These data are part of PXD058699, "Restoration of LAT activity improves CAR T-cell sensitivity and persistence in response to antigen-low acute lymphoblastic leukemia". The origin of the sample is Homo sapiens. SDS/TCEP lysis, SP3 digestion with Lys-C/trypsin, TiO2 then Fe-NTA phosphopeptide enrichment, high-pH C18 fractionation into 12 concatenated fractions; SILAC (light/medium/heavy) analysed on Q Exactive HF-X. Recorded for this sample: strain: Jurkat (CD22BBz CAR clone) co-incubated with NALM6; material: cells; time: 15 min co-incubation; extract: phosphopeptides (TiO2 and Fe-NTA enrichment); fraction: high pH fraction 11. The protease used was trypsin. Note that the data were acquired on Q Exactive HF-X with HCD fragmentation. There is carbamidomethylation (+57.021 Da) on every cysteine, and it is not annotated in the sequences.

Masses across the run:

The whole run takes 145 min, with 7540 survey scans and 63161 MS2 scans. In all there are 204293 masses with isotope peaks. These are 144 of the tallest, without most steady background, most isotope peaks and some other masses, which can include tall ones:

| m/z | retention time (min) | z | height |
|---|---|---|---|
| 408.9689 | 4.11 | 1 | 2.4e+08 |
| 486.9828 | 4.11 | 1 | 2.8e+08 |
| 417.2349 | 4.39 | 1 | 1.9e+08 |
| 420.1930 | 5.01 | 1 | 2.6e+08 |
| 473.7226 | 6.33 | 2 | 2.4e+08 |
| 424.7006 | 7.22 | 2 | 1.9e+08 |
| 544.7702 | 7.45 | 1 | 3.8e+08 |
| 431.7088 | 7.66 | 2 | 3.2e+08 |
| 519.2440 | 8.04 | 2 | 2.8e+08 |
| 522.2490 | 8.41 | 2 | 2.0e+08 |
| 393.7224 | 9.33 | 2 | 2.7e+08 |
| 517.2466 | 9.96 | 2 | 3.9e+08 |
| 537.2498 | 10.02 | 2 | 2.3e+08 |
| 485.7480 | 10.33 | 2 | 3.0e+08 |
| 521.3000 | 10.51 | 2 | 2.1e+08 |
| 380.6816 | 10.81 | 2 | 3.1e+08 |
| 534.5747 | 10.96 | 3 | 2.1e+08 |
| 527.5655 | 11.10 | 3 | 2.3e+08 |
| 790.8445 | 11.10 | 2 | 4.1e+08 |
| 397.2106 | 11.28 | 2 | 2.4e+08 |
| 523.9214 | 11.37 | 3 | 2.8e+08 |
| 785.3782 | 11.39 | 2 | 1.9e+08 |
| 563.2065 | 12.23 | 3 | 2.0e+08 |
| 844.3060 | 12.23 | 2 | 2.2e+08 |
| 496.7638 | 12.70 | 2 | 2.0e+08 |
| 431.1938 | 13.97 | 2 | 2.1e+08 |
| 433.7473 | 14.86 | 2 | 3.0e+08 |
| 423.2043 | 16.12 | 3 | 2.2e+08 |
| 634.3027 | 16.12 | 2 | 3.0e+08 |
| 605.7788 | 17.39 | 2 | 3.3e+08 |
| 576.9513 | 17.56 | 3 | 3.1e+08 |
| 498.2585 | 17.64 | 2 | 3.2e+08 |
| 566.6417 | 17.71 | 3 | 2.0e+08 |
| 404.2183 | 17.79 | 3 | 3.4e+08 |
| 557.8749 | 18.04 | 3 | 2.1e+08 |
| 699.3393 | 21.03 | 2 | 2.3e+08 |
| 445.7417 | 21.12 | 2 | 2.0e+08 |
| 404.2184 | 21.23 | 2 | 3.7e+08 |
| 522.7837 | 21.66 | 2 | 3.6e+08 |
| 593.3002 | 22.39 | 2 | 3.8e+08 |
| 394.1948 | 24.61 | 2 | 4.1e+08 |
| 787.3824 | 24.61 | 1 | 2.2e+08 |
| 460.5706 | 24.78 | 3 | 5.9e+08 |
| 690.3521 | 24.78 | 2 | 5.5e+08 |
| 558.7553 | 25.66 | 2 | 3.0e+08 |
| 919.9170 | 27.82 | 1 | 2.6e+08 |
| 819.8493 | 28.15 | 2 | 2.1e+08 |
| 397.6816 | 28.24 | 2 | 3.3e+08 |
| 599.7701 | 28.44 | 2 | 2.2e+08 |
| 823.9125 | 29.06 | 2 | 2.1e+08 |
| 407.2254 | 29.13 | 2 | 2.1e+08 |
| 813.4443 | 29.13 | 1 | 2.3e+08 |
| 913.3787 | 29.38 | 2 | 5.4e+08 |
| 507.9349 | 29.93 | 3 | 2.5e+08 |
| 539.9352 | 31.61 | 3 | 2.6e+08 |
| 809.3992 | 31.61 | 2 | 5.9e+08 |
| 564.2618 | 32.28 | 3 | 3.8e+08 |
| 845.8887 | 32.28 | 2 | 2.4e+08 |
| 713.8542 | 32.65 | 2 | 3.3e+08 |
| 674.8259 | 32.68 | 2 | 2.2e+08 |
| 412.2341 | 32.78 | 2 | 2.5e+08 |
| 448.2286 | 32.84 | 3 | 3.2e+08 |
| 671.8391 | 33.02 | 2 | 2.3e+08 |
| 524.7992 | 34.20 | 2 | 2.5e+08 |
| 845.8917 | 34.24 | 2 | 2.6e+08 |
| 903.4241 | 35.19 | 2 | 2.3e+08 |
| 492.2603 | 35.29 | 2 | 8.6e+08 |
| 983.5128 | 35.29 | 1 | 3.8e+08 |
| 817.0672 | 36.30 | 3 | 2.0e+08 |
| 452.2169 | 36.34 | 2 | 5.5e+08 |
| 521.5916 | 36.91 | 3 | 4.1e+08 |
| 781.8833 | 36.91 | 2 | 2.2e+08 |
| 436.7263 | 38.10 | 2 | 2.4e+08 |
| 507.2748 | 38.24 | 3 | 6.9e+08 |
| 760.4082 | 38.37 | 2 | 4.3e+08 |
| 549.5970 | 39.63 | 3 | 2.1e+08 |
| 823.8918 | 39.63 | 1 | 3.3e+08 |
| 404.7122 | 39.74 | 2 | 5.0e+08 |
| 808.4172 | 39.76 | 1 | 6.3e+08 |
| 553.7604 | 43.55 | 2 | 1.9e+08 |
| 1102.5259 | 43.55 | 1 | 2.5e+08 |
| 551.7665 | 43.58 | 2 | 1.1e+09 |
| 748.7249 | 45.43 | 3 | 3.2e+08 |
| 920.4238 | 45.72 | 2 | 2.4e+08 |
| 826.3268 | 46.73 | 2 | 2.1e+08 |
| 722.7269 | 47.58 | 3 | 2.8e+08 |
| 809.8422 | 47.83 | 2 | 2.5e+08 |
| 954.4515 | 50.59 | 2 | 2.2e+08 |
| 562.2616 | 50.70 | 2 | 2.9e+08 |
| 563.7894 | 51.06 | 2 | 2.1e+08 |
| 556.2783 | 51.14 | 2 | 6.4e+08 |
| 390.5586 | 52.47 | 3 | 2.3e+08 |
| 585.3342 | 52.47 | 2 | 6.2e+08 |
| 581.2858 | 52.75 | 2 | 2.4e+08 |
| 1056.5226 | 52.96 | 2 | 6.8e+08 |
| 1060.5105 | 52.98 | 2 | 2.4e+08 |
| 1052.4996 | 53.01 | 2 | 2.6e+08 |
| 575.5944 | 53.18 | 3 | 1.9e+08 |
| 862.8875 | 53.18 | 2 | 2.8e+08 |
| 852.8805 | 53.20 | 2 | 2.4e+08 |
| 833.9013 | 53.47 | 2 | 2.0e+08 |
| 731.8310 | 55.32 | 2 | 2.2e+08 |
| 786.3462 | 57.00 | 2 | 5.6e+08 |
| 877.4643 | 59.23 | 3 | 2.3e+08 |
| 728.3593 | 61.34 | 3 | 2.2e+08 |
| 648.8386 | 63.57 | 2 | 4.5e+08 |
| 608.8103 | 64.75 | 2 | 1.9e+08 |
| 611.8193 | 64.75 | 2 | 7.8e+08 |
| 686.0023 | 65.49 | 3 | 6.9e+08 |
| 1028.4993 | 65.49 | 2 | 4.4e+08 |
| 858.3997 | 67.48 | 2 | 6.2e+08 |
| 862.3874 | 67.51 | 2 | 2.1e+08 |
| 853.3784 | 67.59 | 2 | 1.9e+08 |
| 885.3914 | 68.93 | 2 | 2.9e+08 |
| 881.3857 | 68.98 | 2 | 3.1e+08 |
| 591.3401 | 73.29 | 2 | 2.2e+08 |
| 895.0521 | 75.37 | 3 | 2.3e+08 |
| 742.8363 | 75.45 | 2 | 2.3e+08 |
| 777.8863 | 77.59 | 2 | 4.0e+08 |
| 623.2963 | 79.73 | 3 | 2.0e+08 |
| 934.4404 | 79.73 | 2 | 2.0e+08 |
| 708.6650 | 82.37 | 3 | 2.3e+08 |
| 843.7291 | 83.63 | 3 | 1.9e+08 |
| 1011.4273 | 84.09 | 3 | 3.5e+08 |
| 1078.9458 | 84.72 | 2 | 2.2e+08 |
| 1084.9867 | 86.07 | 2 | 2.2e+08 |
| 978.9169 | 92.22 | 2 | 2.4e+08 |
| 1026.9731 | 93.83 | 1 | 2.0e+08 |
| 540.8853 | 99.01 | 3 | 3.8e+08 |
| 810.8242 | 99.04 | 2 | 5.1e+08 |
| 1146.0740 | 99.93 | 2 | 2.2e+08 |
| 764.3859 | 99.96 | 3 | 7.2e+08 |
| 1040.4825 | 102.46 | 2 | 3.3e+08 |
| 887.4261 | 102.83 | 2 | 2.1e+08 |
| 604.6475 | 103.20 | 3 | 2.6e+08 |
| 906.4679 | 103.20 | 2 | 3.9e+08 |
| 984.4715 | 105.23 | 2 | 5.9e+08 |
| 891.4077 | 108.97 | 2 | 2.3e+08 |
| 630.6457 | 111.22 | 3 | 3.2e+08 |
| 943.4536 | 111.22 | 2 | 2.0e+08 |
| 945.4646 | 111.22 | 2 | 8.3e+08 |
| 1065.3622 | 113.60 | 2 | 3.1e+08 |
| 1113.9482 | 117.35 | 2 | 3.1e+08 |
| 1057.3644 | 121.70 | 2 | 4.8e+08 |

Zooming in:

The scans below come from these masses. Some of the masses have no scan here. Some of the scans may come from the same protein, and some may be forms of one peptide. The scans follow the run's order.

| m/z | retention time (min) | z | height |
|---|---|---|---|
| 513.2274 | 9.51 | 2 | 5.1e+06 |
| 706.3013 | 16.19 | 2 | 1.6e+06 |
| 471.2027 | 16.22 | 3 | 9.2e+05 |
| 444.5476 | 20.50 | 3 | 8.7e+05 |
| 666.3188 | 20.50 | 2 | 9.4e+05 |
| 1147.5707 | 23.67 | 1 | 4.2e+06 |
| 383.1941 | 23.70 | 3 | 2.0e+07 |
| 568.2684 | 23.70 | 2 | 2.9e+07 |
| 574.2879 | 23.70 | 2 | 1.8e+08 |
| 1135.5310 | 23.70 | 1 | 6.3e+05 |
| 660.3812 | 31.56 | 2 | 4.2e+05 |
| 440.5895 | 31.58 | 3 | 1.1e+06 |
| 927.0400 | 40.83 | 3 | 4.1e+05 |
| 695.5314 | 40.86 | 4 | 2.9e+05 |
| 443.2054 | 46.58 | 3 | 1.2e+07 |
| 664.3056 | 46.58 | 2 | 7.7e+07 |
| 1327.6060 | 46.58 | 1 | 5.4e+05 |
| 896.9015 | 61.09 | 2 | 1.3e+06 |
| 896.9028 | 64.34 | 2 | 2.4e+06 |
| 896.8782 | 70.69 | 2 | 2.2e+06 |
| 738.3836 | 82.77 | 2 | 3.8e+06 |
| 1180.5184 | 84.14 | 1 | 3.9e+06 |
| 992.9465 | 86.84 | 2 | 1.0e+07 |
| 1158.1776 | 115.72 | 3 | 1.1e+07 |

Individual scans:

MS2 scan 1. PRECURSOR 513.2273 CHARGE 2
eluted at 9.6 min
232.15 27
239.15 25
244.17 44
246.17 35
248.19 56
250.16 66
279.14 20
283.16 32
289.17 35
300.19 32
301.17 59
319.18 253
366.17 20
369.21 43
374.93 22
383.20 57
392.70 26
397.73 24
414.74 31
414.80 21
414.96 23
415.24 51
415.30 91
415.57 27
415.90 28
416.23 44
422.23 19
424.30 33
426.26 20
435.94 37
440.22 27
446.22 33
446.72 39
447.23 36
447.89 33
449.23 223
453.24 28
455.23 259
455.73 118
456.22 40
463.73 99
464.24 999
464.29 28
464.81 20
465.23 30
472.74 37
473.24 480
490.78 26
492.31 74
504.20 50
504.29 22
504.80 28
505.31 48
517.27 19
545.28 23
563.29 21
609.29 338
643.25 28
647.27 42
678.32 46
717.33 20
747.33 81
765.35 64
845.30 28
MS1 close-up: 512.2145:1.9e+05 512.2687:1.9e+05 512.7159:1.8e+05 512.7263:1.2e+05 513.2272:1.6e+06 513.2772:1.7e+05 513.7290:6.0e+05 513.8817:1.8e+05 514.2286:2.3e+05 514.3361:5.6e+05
Leading candidate: R[Label:13C(6)]SS[Phospho]PESDR[Label:13C(6)]
ID confidence: 90%
Lower-ranked matches: R[Label:13C(6)]S[Phospho]SPESDR[Label:13C(6)], probability 10%
Peak annotations under the best match: 383.20: y3+, 609.29: y5+, 250.16: b2+, 643.25: b5+, 845.30: b7+, 279.14: y2-NH3+, 366.17: y3-NH3+, 678.32: y6-H3PO4+, 765.35: y7-H3PO4+, 232.15: b2-H2O+, 319.18: b3-H3PO4+, 416.23: b4-H3PO4+, 545.28: b5-H3PO4+, 747.33: b7-H3PO4+, 464.24: parent-H3PO4++

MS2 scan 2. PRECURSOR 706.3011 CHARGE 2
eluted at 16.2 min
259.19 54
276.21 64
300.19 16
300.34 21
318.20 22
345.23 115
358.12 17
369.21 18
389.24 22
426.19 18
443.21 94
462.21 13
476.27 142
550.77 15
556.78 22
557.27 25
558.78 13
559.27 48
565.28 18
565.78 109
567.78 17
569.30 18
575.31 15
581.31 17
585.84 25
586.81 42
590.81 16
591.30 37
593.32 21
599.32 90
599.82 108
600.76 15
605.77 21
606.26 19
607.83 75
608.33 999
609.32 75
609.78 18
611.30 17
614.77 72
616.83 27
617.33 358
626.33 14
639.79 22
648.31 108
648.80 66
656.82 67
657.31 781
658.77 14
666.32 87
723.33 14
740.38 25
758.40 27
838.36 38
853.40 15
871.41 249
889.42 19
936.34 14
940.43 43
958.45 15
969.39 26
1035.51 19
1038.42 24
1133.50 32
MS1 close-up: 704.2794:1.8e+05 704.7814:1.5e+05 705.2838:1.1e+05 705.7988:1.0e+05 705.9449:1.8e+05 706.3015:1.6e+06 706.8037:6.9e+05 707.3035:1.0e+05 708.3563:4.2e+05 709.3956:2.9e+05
Leading candidate: LR[Label:13C(6)]S[Phospho]PS[Phospho]NDSAHR[Label:13C(6)]
ID confidence: 99%
Peak annotations: 318.20: y2+, 389.24: y3+, 476.27: y4+, 591.30: y5+, 969.39: y8+, 276.21: b2+, 443.21: b3+, 936.34: b7+, 300.19: y2-H2O+, 871.41: y8-H3PO4+, 1038.42: y9-H3PO4+, 600.76: y10-H3PO4++, 259.19: b2-NH3+, 345.23: b3-H3PO4+, 426.19: b3-NH3+, 723.33: b6-H3PO4+, 838.36: b7-H3PO4+, 1133.50: b10-H3PO4+, 657.31: parent-H3PO4++

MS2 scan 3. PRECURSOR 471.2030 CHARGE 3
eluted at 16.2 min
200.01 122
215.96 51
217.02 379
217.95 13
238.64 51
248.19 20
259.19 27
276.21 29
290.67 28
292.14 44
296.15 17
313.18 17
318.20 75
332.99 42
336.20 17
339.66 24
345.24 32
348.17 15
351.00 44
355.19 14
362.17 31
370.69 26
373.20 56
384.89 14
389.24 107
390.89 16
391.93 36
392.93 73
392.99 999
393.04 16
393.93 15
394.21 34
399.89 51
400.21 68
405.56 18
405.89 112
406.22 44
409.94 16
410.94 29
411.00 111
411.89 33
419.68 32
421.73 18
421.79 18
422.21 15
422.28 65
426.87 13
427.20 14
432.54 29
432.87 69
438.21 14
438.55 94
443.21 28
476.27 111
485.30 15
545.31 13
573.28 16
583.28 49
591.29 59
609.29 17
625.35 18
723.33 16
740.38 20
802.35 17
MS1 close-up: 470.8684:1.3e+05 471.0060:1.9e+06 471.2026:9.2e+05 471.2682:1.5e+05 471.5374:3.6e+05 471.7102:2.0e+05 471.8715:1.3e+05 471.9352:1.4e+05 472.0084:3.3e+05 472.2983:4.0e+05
The same neutral mass as scan 2, in a different charge state and at about the same time. Shared peaks include that scan's b2+, b3+, y2+, y3+, y4+ and y5+.
Leading candidate: LR[Label:13C(6)]S[Phospho]PS[Phospho]NDSAHR[Label:13C(6)]
ID confidence: 99%
Peak annotations: 318.20: y2+, 389.24: y3+, 476.27: y4+, 238.64: y4++, 591.29: y5+, 296.15: y5++, 276.21: b2+, 443.21: b3+, 573.28: y5-H2O+, 259.19: b2-NH3+, 345.24: b3-H3PO4+, 609.29: b5-H3PO4+, 723.33: b6-H3PO4+, 362.17: b6-H3PO4++, 419.68: b7-H3PO4++, 438.55: parent-H3PO4+++

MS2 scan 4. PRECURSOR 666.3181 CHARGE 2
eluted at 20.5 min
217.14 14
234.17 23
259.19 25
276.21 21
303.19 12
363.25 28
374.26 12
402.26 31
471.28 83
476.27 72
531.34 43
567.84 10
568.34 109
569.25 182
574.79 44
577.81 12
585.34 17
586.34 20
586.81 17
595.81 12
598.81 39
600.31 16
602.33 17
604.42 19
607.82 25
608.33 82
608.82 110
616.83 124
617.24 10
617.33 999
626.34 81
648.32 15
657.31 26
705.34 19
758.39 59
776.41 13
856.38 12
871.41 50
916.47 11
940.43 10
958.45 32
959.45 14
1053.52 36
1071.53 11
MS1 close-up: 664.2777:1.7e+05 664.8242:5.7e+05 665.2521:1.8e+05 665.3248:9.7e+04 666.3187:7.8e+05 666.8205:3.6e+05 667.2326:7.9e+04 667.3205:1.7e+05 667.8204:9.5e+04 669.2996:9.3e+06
Against scan 3, the neutral mass is about 79.97 Da lighter. The peaks in common include that scan's b2+ and y4+. Shifted by that mass: that scan's b3+ to 363.25.
Leading candidate: LR[Label:13C(6)]SPS[Phospho]NDSAHR[Label:13C(6)]
ID confidence: 95%
Lower-ranked matches: LR[Label:13C(6)]S[Phospho]PSNDSAHR[Label:13C(6)], probability 5%
Peak annotations under the best match: 476.27: y4+, 705.34: y6+, 276.21: b2+, 363.25: b3+, 856.38: b7+, 871.41: y8-H3PO4+, 958.45: y9-H3PO4+, 259.19: b2-NH3+, 758.39: b7-H3PO4+, 916.47: b9-H3PO4+, 1053.52: b10-H3PO4+, 617.33: parent-H3PO4++, 657.31: parent-H2O++

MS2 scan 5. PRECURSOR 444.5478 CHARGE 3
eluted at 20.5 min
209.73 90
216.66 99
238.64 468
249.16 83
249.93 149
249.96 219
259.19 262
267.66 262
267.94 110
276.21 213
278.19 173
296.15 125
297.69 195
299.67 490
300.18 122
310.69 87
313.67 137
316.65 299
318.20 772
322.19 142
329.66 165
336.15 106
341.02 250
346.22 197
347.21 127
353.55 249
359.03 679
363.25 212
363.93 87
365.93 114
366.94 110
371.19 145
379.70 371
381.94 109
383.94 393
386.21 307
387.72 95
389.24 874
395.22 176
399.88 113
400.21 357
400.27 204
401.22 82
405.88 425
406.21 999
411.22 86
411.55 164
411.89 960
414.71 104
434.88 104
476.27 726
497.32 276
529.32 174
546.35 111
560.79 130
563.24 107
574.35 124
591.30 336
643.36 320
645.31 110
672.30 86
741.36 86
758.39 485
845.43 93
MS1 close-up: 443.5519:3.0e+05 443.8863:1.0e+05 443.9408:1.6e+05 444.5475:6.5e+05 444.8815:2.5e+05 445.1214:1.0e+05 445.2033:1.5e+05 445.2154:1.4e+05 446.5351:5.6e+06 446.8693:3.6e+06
The same neutral mass as scan 4, in a different charge state and at about the same time. Shared peaks include scan 4's b2+, b3+ and y4+.
Leading candidate: LR[Label:13C(6)]SPS[Phospho]NDSAHR[Label:13C(6)]
ID confidence: 85%
Lower-ranked matches: LR[Label:13C(6)]S[Phospho]PSNDSAHR[Label:13C(6)], probability 10%
Peak annotations under the best match: 318.20: y2+, 389.24: y3+, 476.27: y4+, 238.64: y4++, 591.30: y5+, 296.15: y5++, 276.21: b2+, 363.25: b3+, 560.79: y10-H3PO4++, 259.19: b2-NH3+, 529.32: b5-H3PO4+, 643.36: b6-H3PO4+, 322.19: b6-H3PO4++, 758.39: b7-H3PO4+, 379.70: b7-H3PO4++, 845.43: b8-H3PO4+, 411.89: parent-H3PO4+++, 347.21: internal R[Label:13C(6)]SP

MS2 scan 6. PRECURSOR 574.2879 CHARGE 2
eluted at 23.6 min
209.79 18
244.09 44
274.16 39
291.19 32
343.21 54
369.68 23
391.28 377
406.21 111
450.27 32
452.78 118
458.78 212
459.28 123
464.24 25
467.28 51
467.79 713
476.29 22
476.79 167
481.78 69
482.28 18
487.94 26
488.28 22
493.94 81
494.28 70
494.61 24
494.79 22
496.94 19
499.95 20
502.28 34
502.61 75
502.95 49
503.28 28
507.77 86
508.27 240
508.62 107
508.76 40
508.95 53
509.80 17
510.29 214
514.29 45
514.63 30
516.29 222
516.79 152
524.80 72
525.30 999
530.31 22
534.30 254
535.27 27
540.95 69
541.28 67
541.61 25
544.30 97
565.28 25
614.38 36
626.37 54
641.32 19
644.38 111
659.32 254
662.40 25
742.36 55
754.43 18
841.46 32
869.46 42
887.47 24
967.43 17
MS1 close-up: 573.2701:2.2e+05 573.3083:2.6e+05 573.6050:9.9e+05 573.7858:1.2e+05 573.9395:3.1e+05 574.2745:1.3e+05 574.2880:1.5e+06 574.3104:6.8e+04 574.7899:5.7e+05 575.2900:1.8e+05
Leading candidate: DQR[Label:13C(6)]PSS[Phospho]PIR[Label:13C(6)]
ID confidence: 90%
Lower-ranked matches: DQR[Label:13C(6)]PS[Phospho]SPIR[Label:13C(6)], probability 10%
Peak annotations under the best match: 391.28: y3+, 742.36: y6+, 244.09: b2+, 406.21: b3+, 967.43: b8+, 644.38: y6-H3PO4+, 467.79: y8-H3PO4++, 507.77: y8-H2O++, 659.32: b6-H3PO4+, 869.46: b8-H3PO4+, 525.30: parent-H3PO4++, 565.28: parent-H2O++, 291.19: internal QR[Label:13C(6)]

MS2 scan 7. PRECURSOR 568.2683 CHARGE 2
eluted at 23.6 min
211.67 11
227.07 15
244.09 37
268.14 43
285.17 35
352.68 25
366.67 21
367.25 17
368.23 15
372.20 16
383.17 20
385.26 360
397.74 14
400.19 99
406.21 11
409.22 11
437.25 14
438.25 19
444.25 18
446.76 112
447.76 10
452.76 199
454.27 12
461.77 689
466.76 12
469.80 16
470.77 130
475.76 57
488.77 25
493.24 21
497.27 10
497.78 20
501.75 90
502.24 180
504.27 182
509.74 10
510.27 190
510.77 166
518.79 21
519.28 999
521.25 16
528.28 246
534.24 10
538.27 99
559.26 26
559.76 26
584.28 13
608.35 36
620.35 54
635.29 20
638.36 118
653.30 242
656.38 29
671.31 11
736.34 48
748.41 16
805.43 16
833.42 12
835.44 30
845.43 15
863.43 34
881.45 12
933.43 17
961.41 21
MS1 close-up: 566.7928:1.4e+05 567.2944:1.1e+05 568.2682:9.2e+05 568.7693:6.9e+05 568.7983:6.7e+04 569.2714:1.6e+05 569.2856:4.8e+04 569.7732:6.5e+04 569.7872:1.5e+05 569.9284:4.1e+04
Leading candidate: DQRPSS[Phospho]PIR
ID confidence: 99%
Peak annotations: 385.26: y3+, 736.34: y6+, 244.09: b2+, 400.19: b3+, 584.28: b5+, 961.41: b8+, 367.25: y3-H2O+, 368.23: y3-NH3+, 454.27: y4-H3PO4+, 534.24: y4-H2O+, 638.36: y6-H3PO4+, 397.74: y7-H3PO4++, 461.77: y8-H3PO4++, 501.75: y8-H2O++, 502.24: y8-NH3++, 227.07: b2-NH3+, 383.17: b3-NH3+, 653.30: b6-H3PO4+, 863.43: b8-H3PO4+, 372.20: a3+, 933.43: a8+, 519.28: parent-H3PO4++, 559.26: parent-H2O++, 559.76: parent-NH3++, 285.17: internal QR

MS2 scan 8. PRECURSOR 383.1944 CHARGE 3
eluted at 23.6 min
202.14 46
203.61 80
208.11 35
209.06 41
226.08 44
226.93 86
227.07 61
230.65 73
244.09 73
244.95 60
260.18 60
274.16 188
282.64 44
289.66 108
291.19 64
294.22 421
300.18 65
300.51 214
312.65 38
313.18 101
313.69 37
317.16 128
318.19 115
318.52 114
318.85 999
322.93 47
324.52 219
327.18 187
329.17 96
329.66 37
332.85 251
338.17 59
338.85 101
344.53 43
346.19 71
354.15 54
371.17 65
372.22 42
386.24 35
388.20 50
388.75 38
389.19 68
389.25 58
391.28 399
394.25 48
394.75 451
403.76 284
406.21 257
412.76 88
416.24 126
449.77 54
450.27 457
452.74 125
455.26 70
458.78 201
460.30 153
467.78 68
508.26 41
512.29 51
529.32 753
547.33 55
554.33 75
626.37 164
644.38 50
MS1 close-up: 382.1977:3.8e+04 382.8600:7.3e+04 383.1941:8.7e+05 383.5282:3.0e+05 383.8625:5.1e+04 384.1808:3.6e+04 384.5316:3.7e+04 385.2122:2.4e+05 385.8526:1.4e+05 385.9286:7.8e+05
Same neutral mass as scan 6, in a different charge state and at about the same time. Shared peaks include that scan's b2+, b3+ and y3+.
Leading candidate: DQR[Label:13C(6)]PSS[Phospho]PIR[Label:13C(6)]
ID confidence: 98%
Peak annotations: 294.22: y2+, 391.28: y3+, 452.74: y7++, 244.09: b2+, 406.21: b3+, 203.61: b3++, 460.30: y4-H3PO4+, 230.65: y4-H3PO4++, 547.33: y5-H3PO4+, 644.38: y6-H3PO4+, 403.76: y7-H3PO4++, 467.78: y8-H3PO4++, 508.26: y8-NH3++, 226.08: b2-H2O+, 227.07: b2-NH3+, 388.20: b3-H2O+, 389.19: b3-NH3+

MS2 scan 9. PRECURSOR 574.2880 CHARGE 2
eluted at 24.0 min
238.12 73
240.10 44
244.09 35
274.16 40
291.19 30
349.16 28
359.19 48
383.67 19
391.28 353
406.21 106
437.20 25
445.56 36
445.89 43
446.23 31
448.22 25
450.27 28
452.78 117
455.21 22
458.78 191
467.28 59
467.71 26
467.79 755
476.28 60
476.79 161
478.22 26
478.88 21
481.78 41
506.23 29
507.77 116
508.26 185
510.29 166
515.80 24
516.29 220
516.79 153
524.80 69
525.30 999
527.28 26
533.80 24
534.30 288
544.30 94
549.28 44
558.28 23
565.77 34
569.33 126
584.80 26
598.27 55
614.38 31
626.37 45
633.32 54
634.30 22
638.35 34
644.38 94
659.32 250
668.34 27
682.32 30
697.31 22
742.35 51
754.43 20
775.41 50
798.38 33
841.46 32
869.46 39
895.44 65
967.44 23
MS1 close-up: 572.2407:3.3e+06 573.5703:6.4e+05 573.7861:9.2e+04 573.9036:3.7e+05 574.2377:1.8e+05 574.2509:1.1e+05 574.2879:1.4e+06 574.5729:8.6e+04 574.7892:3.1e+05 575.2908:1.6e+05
The same neutral mass as scan 8, in a different charge state and at about the same time. Recurring here: scan 8's b2+, b3+ and y3+.
Leading candidate: DQR[Label:13C(6)]PSS[Phospho]PIR[Label:13C(6)]
ID confidence: 95%
Peak annotations: 391.28: y3+, 558.28: y4+, 742.35: y6+, 244.09: b2+, 406.21: b3+, 967.44: b8+, 644.38: y6-H3PO4+, 467.79: y8-H3PO4++, 507.77: y8-H2O++, 508.26: y8-NH3++, 659.32: b6-H3PO4+, 869.46: b8-H3PO4+, 525.30: parent-H3PO4++, 565.77: parent-NH3++, 291.19: internal QR[Label:13C(6)]

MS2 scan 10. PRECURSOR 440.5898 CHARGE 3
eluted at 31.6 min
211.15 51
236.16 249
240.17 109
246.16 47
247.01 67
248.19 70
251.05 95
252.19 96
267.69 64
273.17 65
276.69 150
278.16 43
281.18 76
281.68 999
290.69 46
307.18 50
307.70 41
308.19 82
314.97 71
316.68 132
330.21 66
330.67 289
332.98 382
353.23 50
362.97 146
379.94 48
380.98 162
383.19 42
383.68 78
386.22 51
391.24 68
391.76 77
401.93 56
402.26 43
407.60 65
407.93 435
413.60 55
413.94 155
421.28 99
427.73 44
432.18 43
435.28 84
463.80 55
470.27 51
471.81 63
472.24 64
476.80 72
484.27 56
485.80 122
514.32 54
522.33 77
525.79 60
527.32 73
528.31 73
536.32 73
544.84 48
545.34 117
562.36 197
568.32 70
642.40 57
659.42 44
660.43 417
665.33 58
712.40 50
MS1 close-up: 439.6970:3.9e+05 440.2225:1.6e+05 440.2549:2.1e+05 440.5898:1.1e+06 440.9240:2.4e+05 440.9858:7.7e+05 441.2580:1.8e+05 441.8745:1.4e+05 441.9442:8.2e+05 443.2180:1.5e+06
Leading candidate: R[Label:13C(6)]GPR[Label:13C(6)]T[Phospho]PPITTK[Label:2H(4)]
ID confidence: 99%
Peak annotations: 252.19: y2+, 353.23: y3+, 660.43: y6+, 240.17: b4++, 330.67: b5++, 427.73: b7++, 484.27: b8++, 562.36: b5-H3PO4+, 281.68: b5-H3PO4++, 659.42: b6-H3PO4+, 330.21: b6-H3PO4++, 435.28: b8-H3PO4++, 485.80: b9-H3PO4++, 525.79: b9-H2O++, 536.32: b10-H3PO4++, 407.93: parent-H3PO4+++, 211.15: internal PI

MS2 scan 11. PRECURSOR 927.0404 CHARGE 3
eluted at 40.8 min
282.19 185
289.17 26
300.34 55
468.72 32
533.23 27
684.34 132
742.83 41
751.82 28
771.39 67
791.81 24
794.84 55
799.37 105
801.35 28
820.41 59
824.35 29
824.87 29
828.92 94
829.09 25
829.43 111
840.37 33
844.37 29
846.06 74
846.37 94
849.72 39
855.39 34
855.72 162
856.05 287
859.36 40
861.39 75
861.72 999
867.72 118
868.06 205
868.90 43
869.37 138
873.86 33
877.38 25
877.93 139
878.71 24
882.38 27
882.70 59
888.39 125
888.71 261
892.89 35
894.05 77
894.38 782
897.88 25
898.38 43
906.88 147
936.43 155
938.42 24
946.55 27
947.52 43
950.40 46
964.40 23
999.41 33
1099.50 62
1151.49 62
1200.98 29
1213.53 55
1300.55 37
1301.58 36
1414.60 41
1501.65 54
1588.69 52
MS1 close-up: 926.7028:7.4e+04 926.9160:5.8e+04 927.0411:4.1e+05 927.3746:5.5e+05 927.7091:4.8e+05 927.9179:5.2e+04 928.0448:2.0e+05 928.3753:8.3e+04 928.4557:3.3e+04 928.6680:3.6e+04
Leading candidate: GS[Phospho]R[Label:13C(6)]GS[Phospho]QIDSHSSNSNYHDSWETR[Label:13C(6)]
ID confidence: 95%
Peak annotations: 282.19: y2+, 684.34: y5+, 799.37: y6+, 936.43: y7+, 468.72: y7++, 1099.50: y8+, 1213.53: y9+, 1300.55: y10+, 1414.60: y11+, 1501.65: y12+, 1588.69: y13+, 794.84: y13++, 906.88: y15++, 964.40: y16++, 897.88: y15-H2O++, 898.38: y15-NH3++, 289.17: b3-H3PO4+, 869.37: b8-H3PO4+, 791.81: b15-H3PO4++, 999.41: b18-H3PO4++, 894.38: parent-H3PO4+++

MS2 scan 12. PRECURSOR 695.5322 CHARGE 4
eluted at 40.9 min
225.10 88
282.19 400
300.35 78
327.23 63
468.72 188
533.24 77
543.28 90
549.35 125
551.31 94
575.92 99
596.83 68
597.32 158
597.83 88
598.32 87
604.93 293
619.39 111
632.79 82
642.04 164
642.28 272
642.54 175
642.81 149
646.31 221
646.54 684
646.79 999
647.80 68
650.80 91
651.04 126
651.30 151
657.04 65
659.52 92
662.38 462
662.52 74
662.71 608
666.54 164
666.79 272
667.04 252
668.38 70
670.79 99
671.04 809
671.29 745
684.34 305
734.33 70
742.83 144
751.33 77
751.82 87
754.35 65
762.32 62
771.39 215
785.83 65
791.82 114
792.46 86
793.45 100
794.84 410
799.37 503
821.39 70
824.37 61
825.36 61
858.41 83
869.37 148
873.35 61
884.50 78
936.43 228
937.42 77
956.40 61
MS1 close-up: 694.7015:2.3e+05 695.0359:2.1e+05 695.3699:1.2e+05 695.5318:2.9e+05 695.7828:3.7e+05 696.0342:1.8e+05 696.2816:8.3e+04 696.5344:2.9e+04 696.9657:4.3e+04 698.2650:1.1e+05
Same neutral mass as scan 11, in a different charge state and at about the same time. Shared peaks include scan 11's y2+, y5+, y6+, y7+, y7++ and y13++.
Leading candidate: GS[Phospho]R[Label:13C(6)]GS[Phospho]QIDSHSSNSNYHDSWETR[Label:13C(6)]
ID confidence: 95%
Peak annotations: 282.19: y2+, 597.32: y4+, 684.34: y5+, 799.37: y6+, 936.43: y7+, 468.72: y7++, 650.80: y10++, 751.33: y12++, 794.84: y13++, 575.92: y14+++, 604.93: y15+++, 642.28: y10-NH3++, 785.83: y13-H2O++, 754.35: b7-H3PO4+, 869.37: b8-H3PO4+, 956.40: b9-H3PO4+, 791.82: b15-H3PO4++, 873.35: b16-H3PO4++, 671.04: parent-H3PO4++++, 671.29: parent-H3PO4++++ isotope, 751.82: y12++ isotope

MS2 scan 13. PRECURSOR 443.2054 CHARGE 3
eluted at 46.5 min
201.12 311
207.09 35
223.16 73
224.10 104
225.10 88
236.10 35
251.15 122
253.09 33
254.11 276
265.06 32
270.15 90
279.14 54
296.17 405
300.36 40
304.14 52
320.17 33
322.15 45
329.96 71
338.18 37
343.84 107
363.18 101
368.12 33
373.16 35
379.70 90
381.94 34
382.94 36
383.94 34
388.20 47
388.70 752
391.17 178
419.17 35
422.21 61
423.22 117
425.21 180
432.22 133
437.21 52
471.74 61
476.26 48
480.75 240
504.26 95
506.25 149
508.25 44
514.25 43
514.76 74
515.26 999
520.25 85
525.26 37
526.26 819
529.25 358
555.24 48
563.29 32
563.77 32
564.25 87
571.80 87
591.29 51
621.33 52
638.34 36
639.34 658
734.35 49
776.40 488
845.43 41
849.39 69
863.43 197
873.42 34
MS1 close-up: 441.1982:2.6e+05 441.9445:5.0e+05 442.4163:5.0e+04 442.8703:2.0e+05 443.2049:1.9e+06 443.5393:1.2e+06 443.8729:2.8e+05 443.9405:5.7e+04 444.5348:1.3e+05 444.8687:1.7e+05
Leading candidate: SLS[Phospho]PSHLTEDR[Label:13C(6)]
ID confidence: 99%
Peak annotations: 296.17: y2+, 425.21: y3+, 526.26: y4+, 639.34: y5+, 320.17: y5++, 776.40: y6+, 388.70: y6++, 863.43: y7+, 432.22: y7++, 480.75: y8++, 564.25: y9++, 201.12: b2+, 368.12: b3+, 279.14: y2-NH3+, 508.25: y4-H2O+, 621.33: y5-H2O+, 379.70: y6-H2O++, 845.43: y7-H2O+, 423.22: y7-H2O++, 471.74: y8-H2O++, 515.26: y9-H3PO4++, 555.24: y9-H2O++, 571.80: y10-H3PO4++, 270.15: b3-H3PO4+, 591.29: b6-H3PO4+, 207.09: internal SH-H2O, 223.16: internal HL-CO, 225.10: internal SH, 251.15: internal HL, 265.06: internal S[Phospho]P, 304.14: internal PSH-H2O, 322.15: internal PSH

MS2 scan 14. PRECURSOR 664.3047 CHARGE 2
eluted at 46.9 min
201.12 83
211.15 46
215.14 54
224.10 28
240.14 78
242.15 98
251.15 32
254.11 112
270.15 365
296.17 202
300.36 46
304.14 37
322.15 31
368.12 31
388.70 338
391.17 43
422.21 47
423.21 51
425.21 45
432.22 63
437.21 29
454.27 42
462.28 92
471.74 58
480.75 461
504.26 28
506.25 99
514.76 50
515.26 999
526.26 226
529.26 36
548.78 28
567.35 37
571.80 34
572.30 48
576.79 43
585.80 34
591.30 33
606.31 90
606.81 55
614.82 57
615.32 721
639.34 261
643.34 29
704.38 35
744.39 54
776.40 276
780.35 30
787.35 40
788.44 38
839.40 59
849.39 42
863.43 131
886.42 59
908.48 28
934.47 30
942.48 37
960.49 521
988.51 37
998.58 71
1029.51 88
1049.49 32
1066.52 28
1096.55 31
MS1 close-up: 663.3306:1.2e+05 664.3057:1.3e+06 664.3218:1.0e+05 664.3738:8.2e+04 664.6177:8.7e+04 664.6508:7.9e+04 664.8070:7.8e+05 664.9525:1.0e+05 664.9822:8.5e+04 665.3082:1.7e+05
The same neutral mass as scan 13, in a different charge state and at about the same time. Recurring here: that scan's y3+, y4+, y5+, y6+, y6++, y7+, y7++ and y8++.
Leading candidate: SLS[Phospho]PSHLTEDR[Label:13C(6)]
ID confidence: 99%
Peak annotations: 296.17: y2+, 425.21: y3+, 526.26: y4+, 639.34: y5+, 776.40: y6+, 388.70: y6++, 863.43: y7+, 432.22: y7++, 960.49: y8+, 480.75: y8++, 201.12: b2+, 368.12: b3+, 423.21: y7-H2O++, 942.48: y8-H2O+, 471.74: y8-H2O++, 1029.51: y9-H3PO4+, 515.26: y9-H3PO4++, 571.80: y10-H3PO4++, 270.15: b3-H3PO4+, 704.38: b7-H3PO4+, 934.47: b9-H3PO4+, 1049.49: b10-H3PO4+, 615.32: parent-H3PO4++, 215.14: internal LT, 251.15: internal HL, 304.14: internal PSH-H2O, 322.15: internal PSH, 572.30: y10-H3PO4++ isotope

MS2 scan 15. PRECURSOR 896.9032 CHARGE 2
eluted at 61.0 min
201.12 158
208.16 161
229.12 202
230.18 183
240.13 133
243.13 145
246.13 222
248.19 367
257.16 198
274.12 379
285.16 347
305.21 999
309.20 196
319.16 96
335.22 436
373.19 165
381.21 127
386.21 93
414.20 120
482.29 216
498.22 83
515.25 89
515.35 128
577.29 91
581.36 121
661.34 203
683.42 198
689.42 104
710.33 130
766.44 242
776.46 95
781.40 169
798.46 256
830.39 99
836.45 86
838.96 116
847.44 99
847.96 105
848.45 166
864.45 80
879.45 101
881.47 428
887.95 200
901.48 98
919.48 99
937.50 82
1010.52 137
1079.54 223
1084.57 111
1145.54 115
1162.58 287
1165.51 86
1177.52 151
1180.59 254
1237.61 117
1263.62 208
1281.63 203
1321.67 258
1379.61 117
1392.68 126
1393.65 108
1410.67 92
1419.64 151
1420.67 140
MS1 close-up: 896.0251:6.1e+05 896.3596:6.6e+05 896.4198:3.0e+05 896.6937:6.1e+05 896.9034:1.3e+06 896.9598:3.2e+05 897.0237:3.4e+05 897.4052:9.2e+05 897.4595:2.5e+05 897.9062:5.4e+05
Leading candidate: GNIETTS[Phospho]EDGQVFSPK[Label:2H(4)]
ID confidence: 95%
Peak annotations: 248.19: y2+, 335.22: y3+, 482.29: y4+, 581.36: y5+, 766.44: y7+, 881.47: y8+, 1010.52: y9+, 1177.52: y10+, 1379.61: y12+, 285.16: b3+, 414.20: b4+, 515.25: b5+, 230.18: y2-H2O+, 864.45: y8-NH3+, 1079.54: y10-H3PO4+, 1180.59: y11-H3PO4+, 1281.63: y12-H3PO4+, 1410.67: y13-H3PO4+, 498.22: b5-NH3+, 257.16: a3+, 386.21: a4+

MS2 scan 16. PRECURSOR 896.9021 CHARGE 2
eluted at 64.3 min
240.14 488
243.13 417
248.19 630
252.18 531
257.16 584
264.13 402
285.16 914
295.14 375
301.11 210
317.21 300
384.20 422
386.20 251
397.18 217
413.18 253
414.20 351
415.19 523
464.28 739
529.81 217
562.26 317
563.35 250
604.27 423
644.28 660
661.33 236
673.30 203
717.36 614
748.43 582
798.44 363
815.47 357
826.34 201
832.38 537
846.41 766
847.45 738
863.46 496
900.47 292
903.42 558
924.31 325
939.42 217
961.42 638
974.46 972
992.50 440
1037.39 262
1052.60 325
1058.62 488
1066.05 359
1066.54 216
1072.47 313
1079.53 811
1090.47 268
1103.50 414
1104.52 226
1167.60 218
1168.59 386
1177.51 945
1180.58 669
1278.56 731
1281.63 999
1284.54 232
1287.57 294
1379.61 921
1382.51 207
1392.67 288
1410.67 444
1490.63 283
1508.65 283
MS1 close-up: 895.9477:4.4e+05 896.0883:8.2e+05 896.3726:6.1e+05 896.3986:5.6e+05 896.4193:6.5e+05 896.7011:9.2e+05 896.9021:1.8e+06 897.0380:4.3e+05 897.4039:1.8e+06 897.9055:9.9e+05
The same precursor as scan 15, but 3 min later. A modification may sit on another residue here, which would move the fragments between the two sites. The peaks in common include scan 15's b3+, b4+, y2+, y10+ and y12+.
Leading candidate: GNIETTSEDGQVFS[Phospho]PK[Label:2H(4)]
ID confidence: 99%
Peak annotations: 248.19: y2+, 415.19: y3+, 562.26: y4+, 661.33: y5+, 846.41: y7+, 961.42: y8+, 1090.47: y9+, 1177.51: y10+, 1278.56: y11+, 1379.61: y12+, 1508.65: y13+, 285.16: b3+, 414.20: b4+, 832.38: b8+, 317.21: y3-H3PO4+, 464.28: y4-H3PO4+, 563.35: y5-H3PO4+, 748.43: y7-H3PO4+, 863.46: y8-H3PO4+, 992.50: y9-H3PO4+, 1072.47: y9-H2O+, 1079.53: y10-H3PO4+, 1180.58: y11-H3PO4+, 1281.63: y12-H3PO4+, 1410.67: y13-H3PO4+, 1490.63: y13-H2O+, 397.18: b4-NH3+, 257.16: a3+, 386.20: a4+, 243.13: internal IE, 301.11: internal DGQ

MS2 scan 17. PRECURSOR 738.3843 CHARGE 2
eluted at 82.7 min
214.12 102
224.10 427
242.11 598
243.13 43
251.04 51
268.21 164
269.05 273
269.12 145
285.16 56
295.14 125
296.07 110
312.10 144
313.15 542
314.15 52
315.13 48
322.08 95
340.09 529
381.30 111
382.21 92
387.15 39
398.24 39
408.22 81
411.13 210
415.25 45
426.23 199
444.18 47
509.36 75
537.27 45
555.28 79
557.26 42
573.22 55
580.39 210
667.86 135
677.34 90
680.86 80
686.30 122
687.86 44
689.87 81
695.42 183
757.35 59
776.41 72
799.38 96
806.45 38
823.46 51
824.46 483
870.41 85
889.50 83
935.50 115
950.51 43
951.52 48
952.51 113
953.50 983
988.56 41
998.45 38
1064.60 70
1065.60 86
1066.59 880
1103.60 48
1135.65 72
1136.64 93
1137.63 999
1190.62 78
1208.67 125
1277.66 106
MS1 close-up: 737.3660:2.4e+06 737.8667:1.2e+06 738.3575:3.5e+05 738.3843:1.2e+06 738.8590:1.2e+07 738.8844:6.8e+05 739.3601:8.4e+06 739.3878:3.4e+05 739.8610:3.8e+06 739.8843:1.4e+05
Leading candidate: TPSSDVLVFDYTK[Label:2H(4)]
ID confidence: 90%
Peak annotations: 415.25: y3+, 677.34: y5+, 776.41: y6+, 889.50: y7+, 988.56: y8+, 1103.60: y9+, 1190.62: y10+, 1277.66: y11+, 687.86: y12++

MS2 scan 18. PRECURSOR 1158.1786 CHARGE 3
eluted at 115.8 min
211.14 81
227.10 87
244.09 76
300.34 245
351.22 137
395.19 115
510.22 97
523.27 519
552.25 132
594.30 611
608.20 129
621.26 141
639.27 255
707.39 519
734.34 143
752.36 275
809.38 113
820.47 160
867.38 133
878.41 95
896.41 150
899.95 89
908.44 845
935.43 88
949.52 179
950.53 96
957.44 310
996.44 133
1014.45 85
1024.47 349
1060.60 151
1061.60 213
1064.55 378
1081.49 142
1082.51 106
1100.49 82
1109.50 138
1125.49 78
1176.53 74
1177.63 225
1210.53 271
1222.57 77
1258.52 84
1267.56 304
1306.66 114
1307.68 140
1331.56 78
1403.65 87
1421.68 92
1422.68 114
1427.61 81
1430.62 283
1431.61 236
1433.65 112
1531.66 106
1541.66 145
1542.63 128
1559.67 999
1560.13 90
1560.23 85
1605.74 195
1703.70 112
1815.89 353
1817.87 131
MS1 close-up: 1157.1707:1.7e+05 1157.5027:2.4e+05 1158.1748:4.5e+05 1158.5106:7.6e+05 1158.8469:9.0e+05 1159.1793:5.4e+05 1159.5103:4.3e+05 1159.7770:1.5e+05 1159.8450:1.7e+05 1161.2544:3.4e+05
Leading candidate: LDDAHSLGSGAGEGYEPIS[Phospho]DDELDEILAGDAEK[Label:2H(4)]
ID confidence: 99%
Peak annotations: 351.22: y3+, 523.27: y5+, 594.30: y6+, 707.39: y7+, 820.47: y8+, 949.52: y9+, 1064.55: y10+, 1177.63: y11+, 1306.66: y12+, 1421.68: y13+, 1703.70: y15+, 957.44: y17++, 552.25: b5+, 639.27: b6+, 752.36: b7+, 809.38: b8+, 896.41: b9+, 1024.47: b11+, 1081.49: b12+, 1210.53: b13+, 1267.56: b14+, 1430.62: b15+, 1559.67: b16+, 1605.74: y15-H3PO4+, 1815.89: y17-H3PO4+, 908.44: y17-H3PO4++, 621.26: b6-H2O+, 734.34: b7-H2O+, 878.41: b9-H2O+, 935.43: b10-H2O+, 1541.66: b16-H2O+, 211.14: internal PI, 227.10: internal EP, 244.09: internal GEG, 608.20: internal PIS[Phospho]DD, 1422.68: y13+ isotope

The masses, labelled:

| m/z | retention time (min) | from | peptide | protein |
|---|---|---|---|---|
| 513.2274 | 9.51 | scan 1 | R[Label:13C(6)]SS[Phospho]PESDR[Label:13C(6)] (site uncertain) | ZC3H13 |
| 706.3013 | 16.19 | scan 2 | LR[Label:13C(6)]S[Phospho]PS[Phospho]NDSAHR[Label:13C(6)] | ZC3H13 |
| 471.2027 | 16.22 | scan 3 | LR[Label:13C(6)]S[Phospho]PS[Phospho]NDSAHR[Label:13C(6)] | ZC3H13 |
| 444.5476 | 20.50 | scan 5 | LR[Label:13C(6)]SPS[Phospho]NDSAHR[Label:13C(6)] (site uncertain) | ZC3H13 |
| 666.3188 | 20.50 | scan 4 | LR[Label:13C(6)]SPS[Phospho]NDSAHR[Label:13C(6)] (site uncertain) | ZC3H13 |
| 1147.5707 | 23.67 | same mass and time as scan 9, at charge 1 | DQR[Label:13C(6)]PSS[Phospho]PIR[Label:13C(6)] | ZC3H13 |
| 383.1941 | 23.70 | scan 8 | DQR[Label:13C(6)]PSS[Phospho]PIR[Label:13C(6)] | ZC3H13 |
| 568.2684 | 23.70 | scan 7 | DQRPSS[Phospho]PIR | ZC3H13 |
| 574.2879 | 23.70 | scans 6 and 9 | DQR[Label:13C(6)]PSS[Phospho]PIR[Label:13C(6)] | ZC3H13 |
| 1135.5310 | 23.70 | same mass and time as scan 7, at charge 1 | DQRPSS[Phospho]PIR | ZC3H13 |
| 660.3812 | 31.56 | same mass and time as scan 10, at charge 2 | R[Label:13C(6)]GPR[Label:13C(6)]T[Phospho]PPITTK[Label:2H(4)] | ZC3H13 |
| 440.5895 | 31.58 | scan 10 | R[Label:13C(6)]GPR[Label:13C(6)]T[Phospho]PPITTK[Label:2H(4)] | ZC3H13 |
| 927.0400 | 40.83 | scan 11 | GS[Phospho]R[Label:13C(6)]GS[Phospho]QIDSHSSNSNYHDSWETR[Label:13C(6)] | ZC3H13 |
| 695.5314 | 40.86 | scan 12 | GS[Phospho]R[Label:13C(6)]GS[Phospho]QIDSHSSNSNYHDSWETR[Label:13C(6)] | ZC3H13 |
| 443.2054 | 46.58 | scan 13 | SLS[Phospho]PSHLTEDR[Label:13C(6)] | ZC3H13 |
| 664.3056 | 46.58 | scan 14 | SLS[Phospho]PSHLTEDR[Label:13C(6)] | ZC3H13 |
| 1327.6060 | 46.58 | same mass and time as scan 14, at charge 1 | SLS[Phospho]PSHLTEDR[Label:13C(6)] | ZC3H13 |
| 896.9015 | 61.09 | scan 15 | GNIETTS[Phospho]EDGQVFSPK[Label:2H(4)] | ZC3H13 |
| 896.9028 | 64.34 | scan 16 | GNIETTSEDGQVFS[Phospho]PK[Label:2H(4)] | ZC3H13 |
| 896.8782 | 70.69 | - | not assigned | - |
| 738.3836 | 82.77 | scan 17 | TPSSDVLVFDYTK[Label:2H(4)] | RBBP4 (or a close relative) |
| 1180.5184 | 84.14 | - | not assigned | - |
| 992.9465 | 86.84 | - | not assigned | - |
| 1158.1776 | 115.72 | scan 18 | LDDAHSLGSGAGEGYEPIS[Phospho]DDELDEILAGDAEK[Label:2H(4)] | ZC3H13 |

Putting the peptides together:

- Scans 1, 2, 3, 4, 5, 6, 7, 8, 9, 10, 11, 12, 13, 14, 15, 16 and 18: 8 peptides of Zinc finger CCCH domain-containing protein 13 (ZC3H13, Q5T200). These scans cover residues 577-599, 638-646, 875-885, 980-995, 1029-1039, 1206-1216, 1277-1284 and 1447-1479 of its 1668 residues.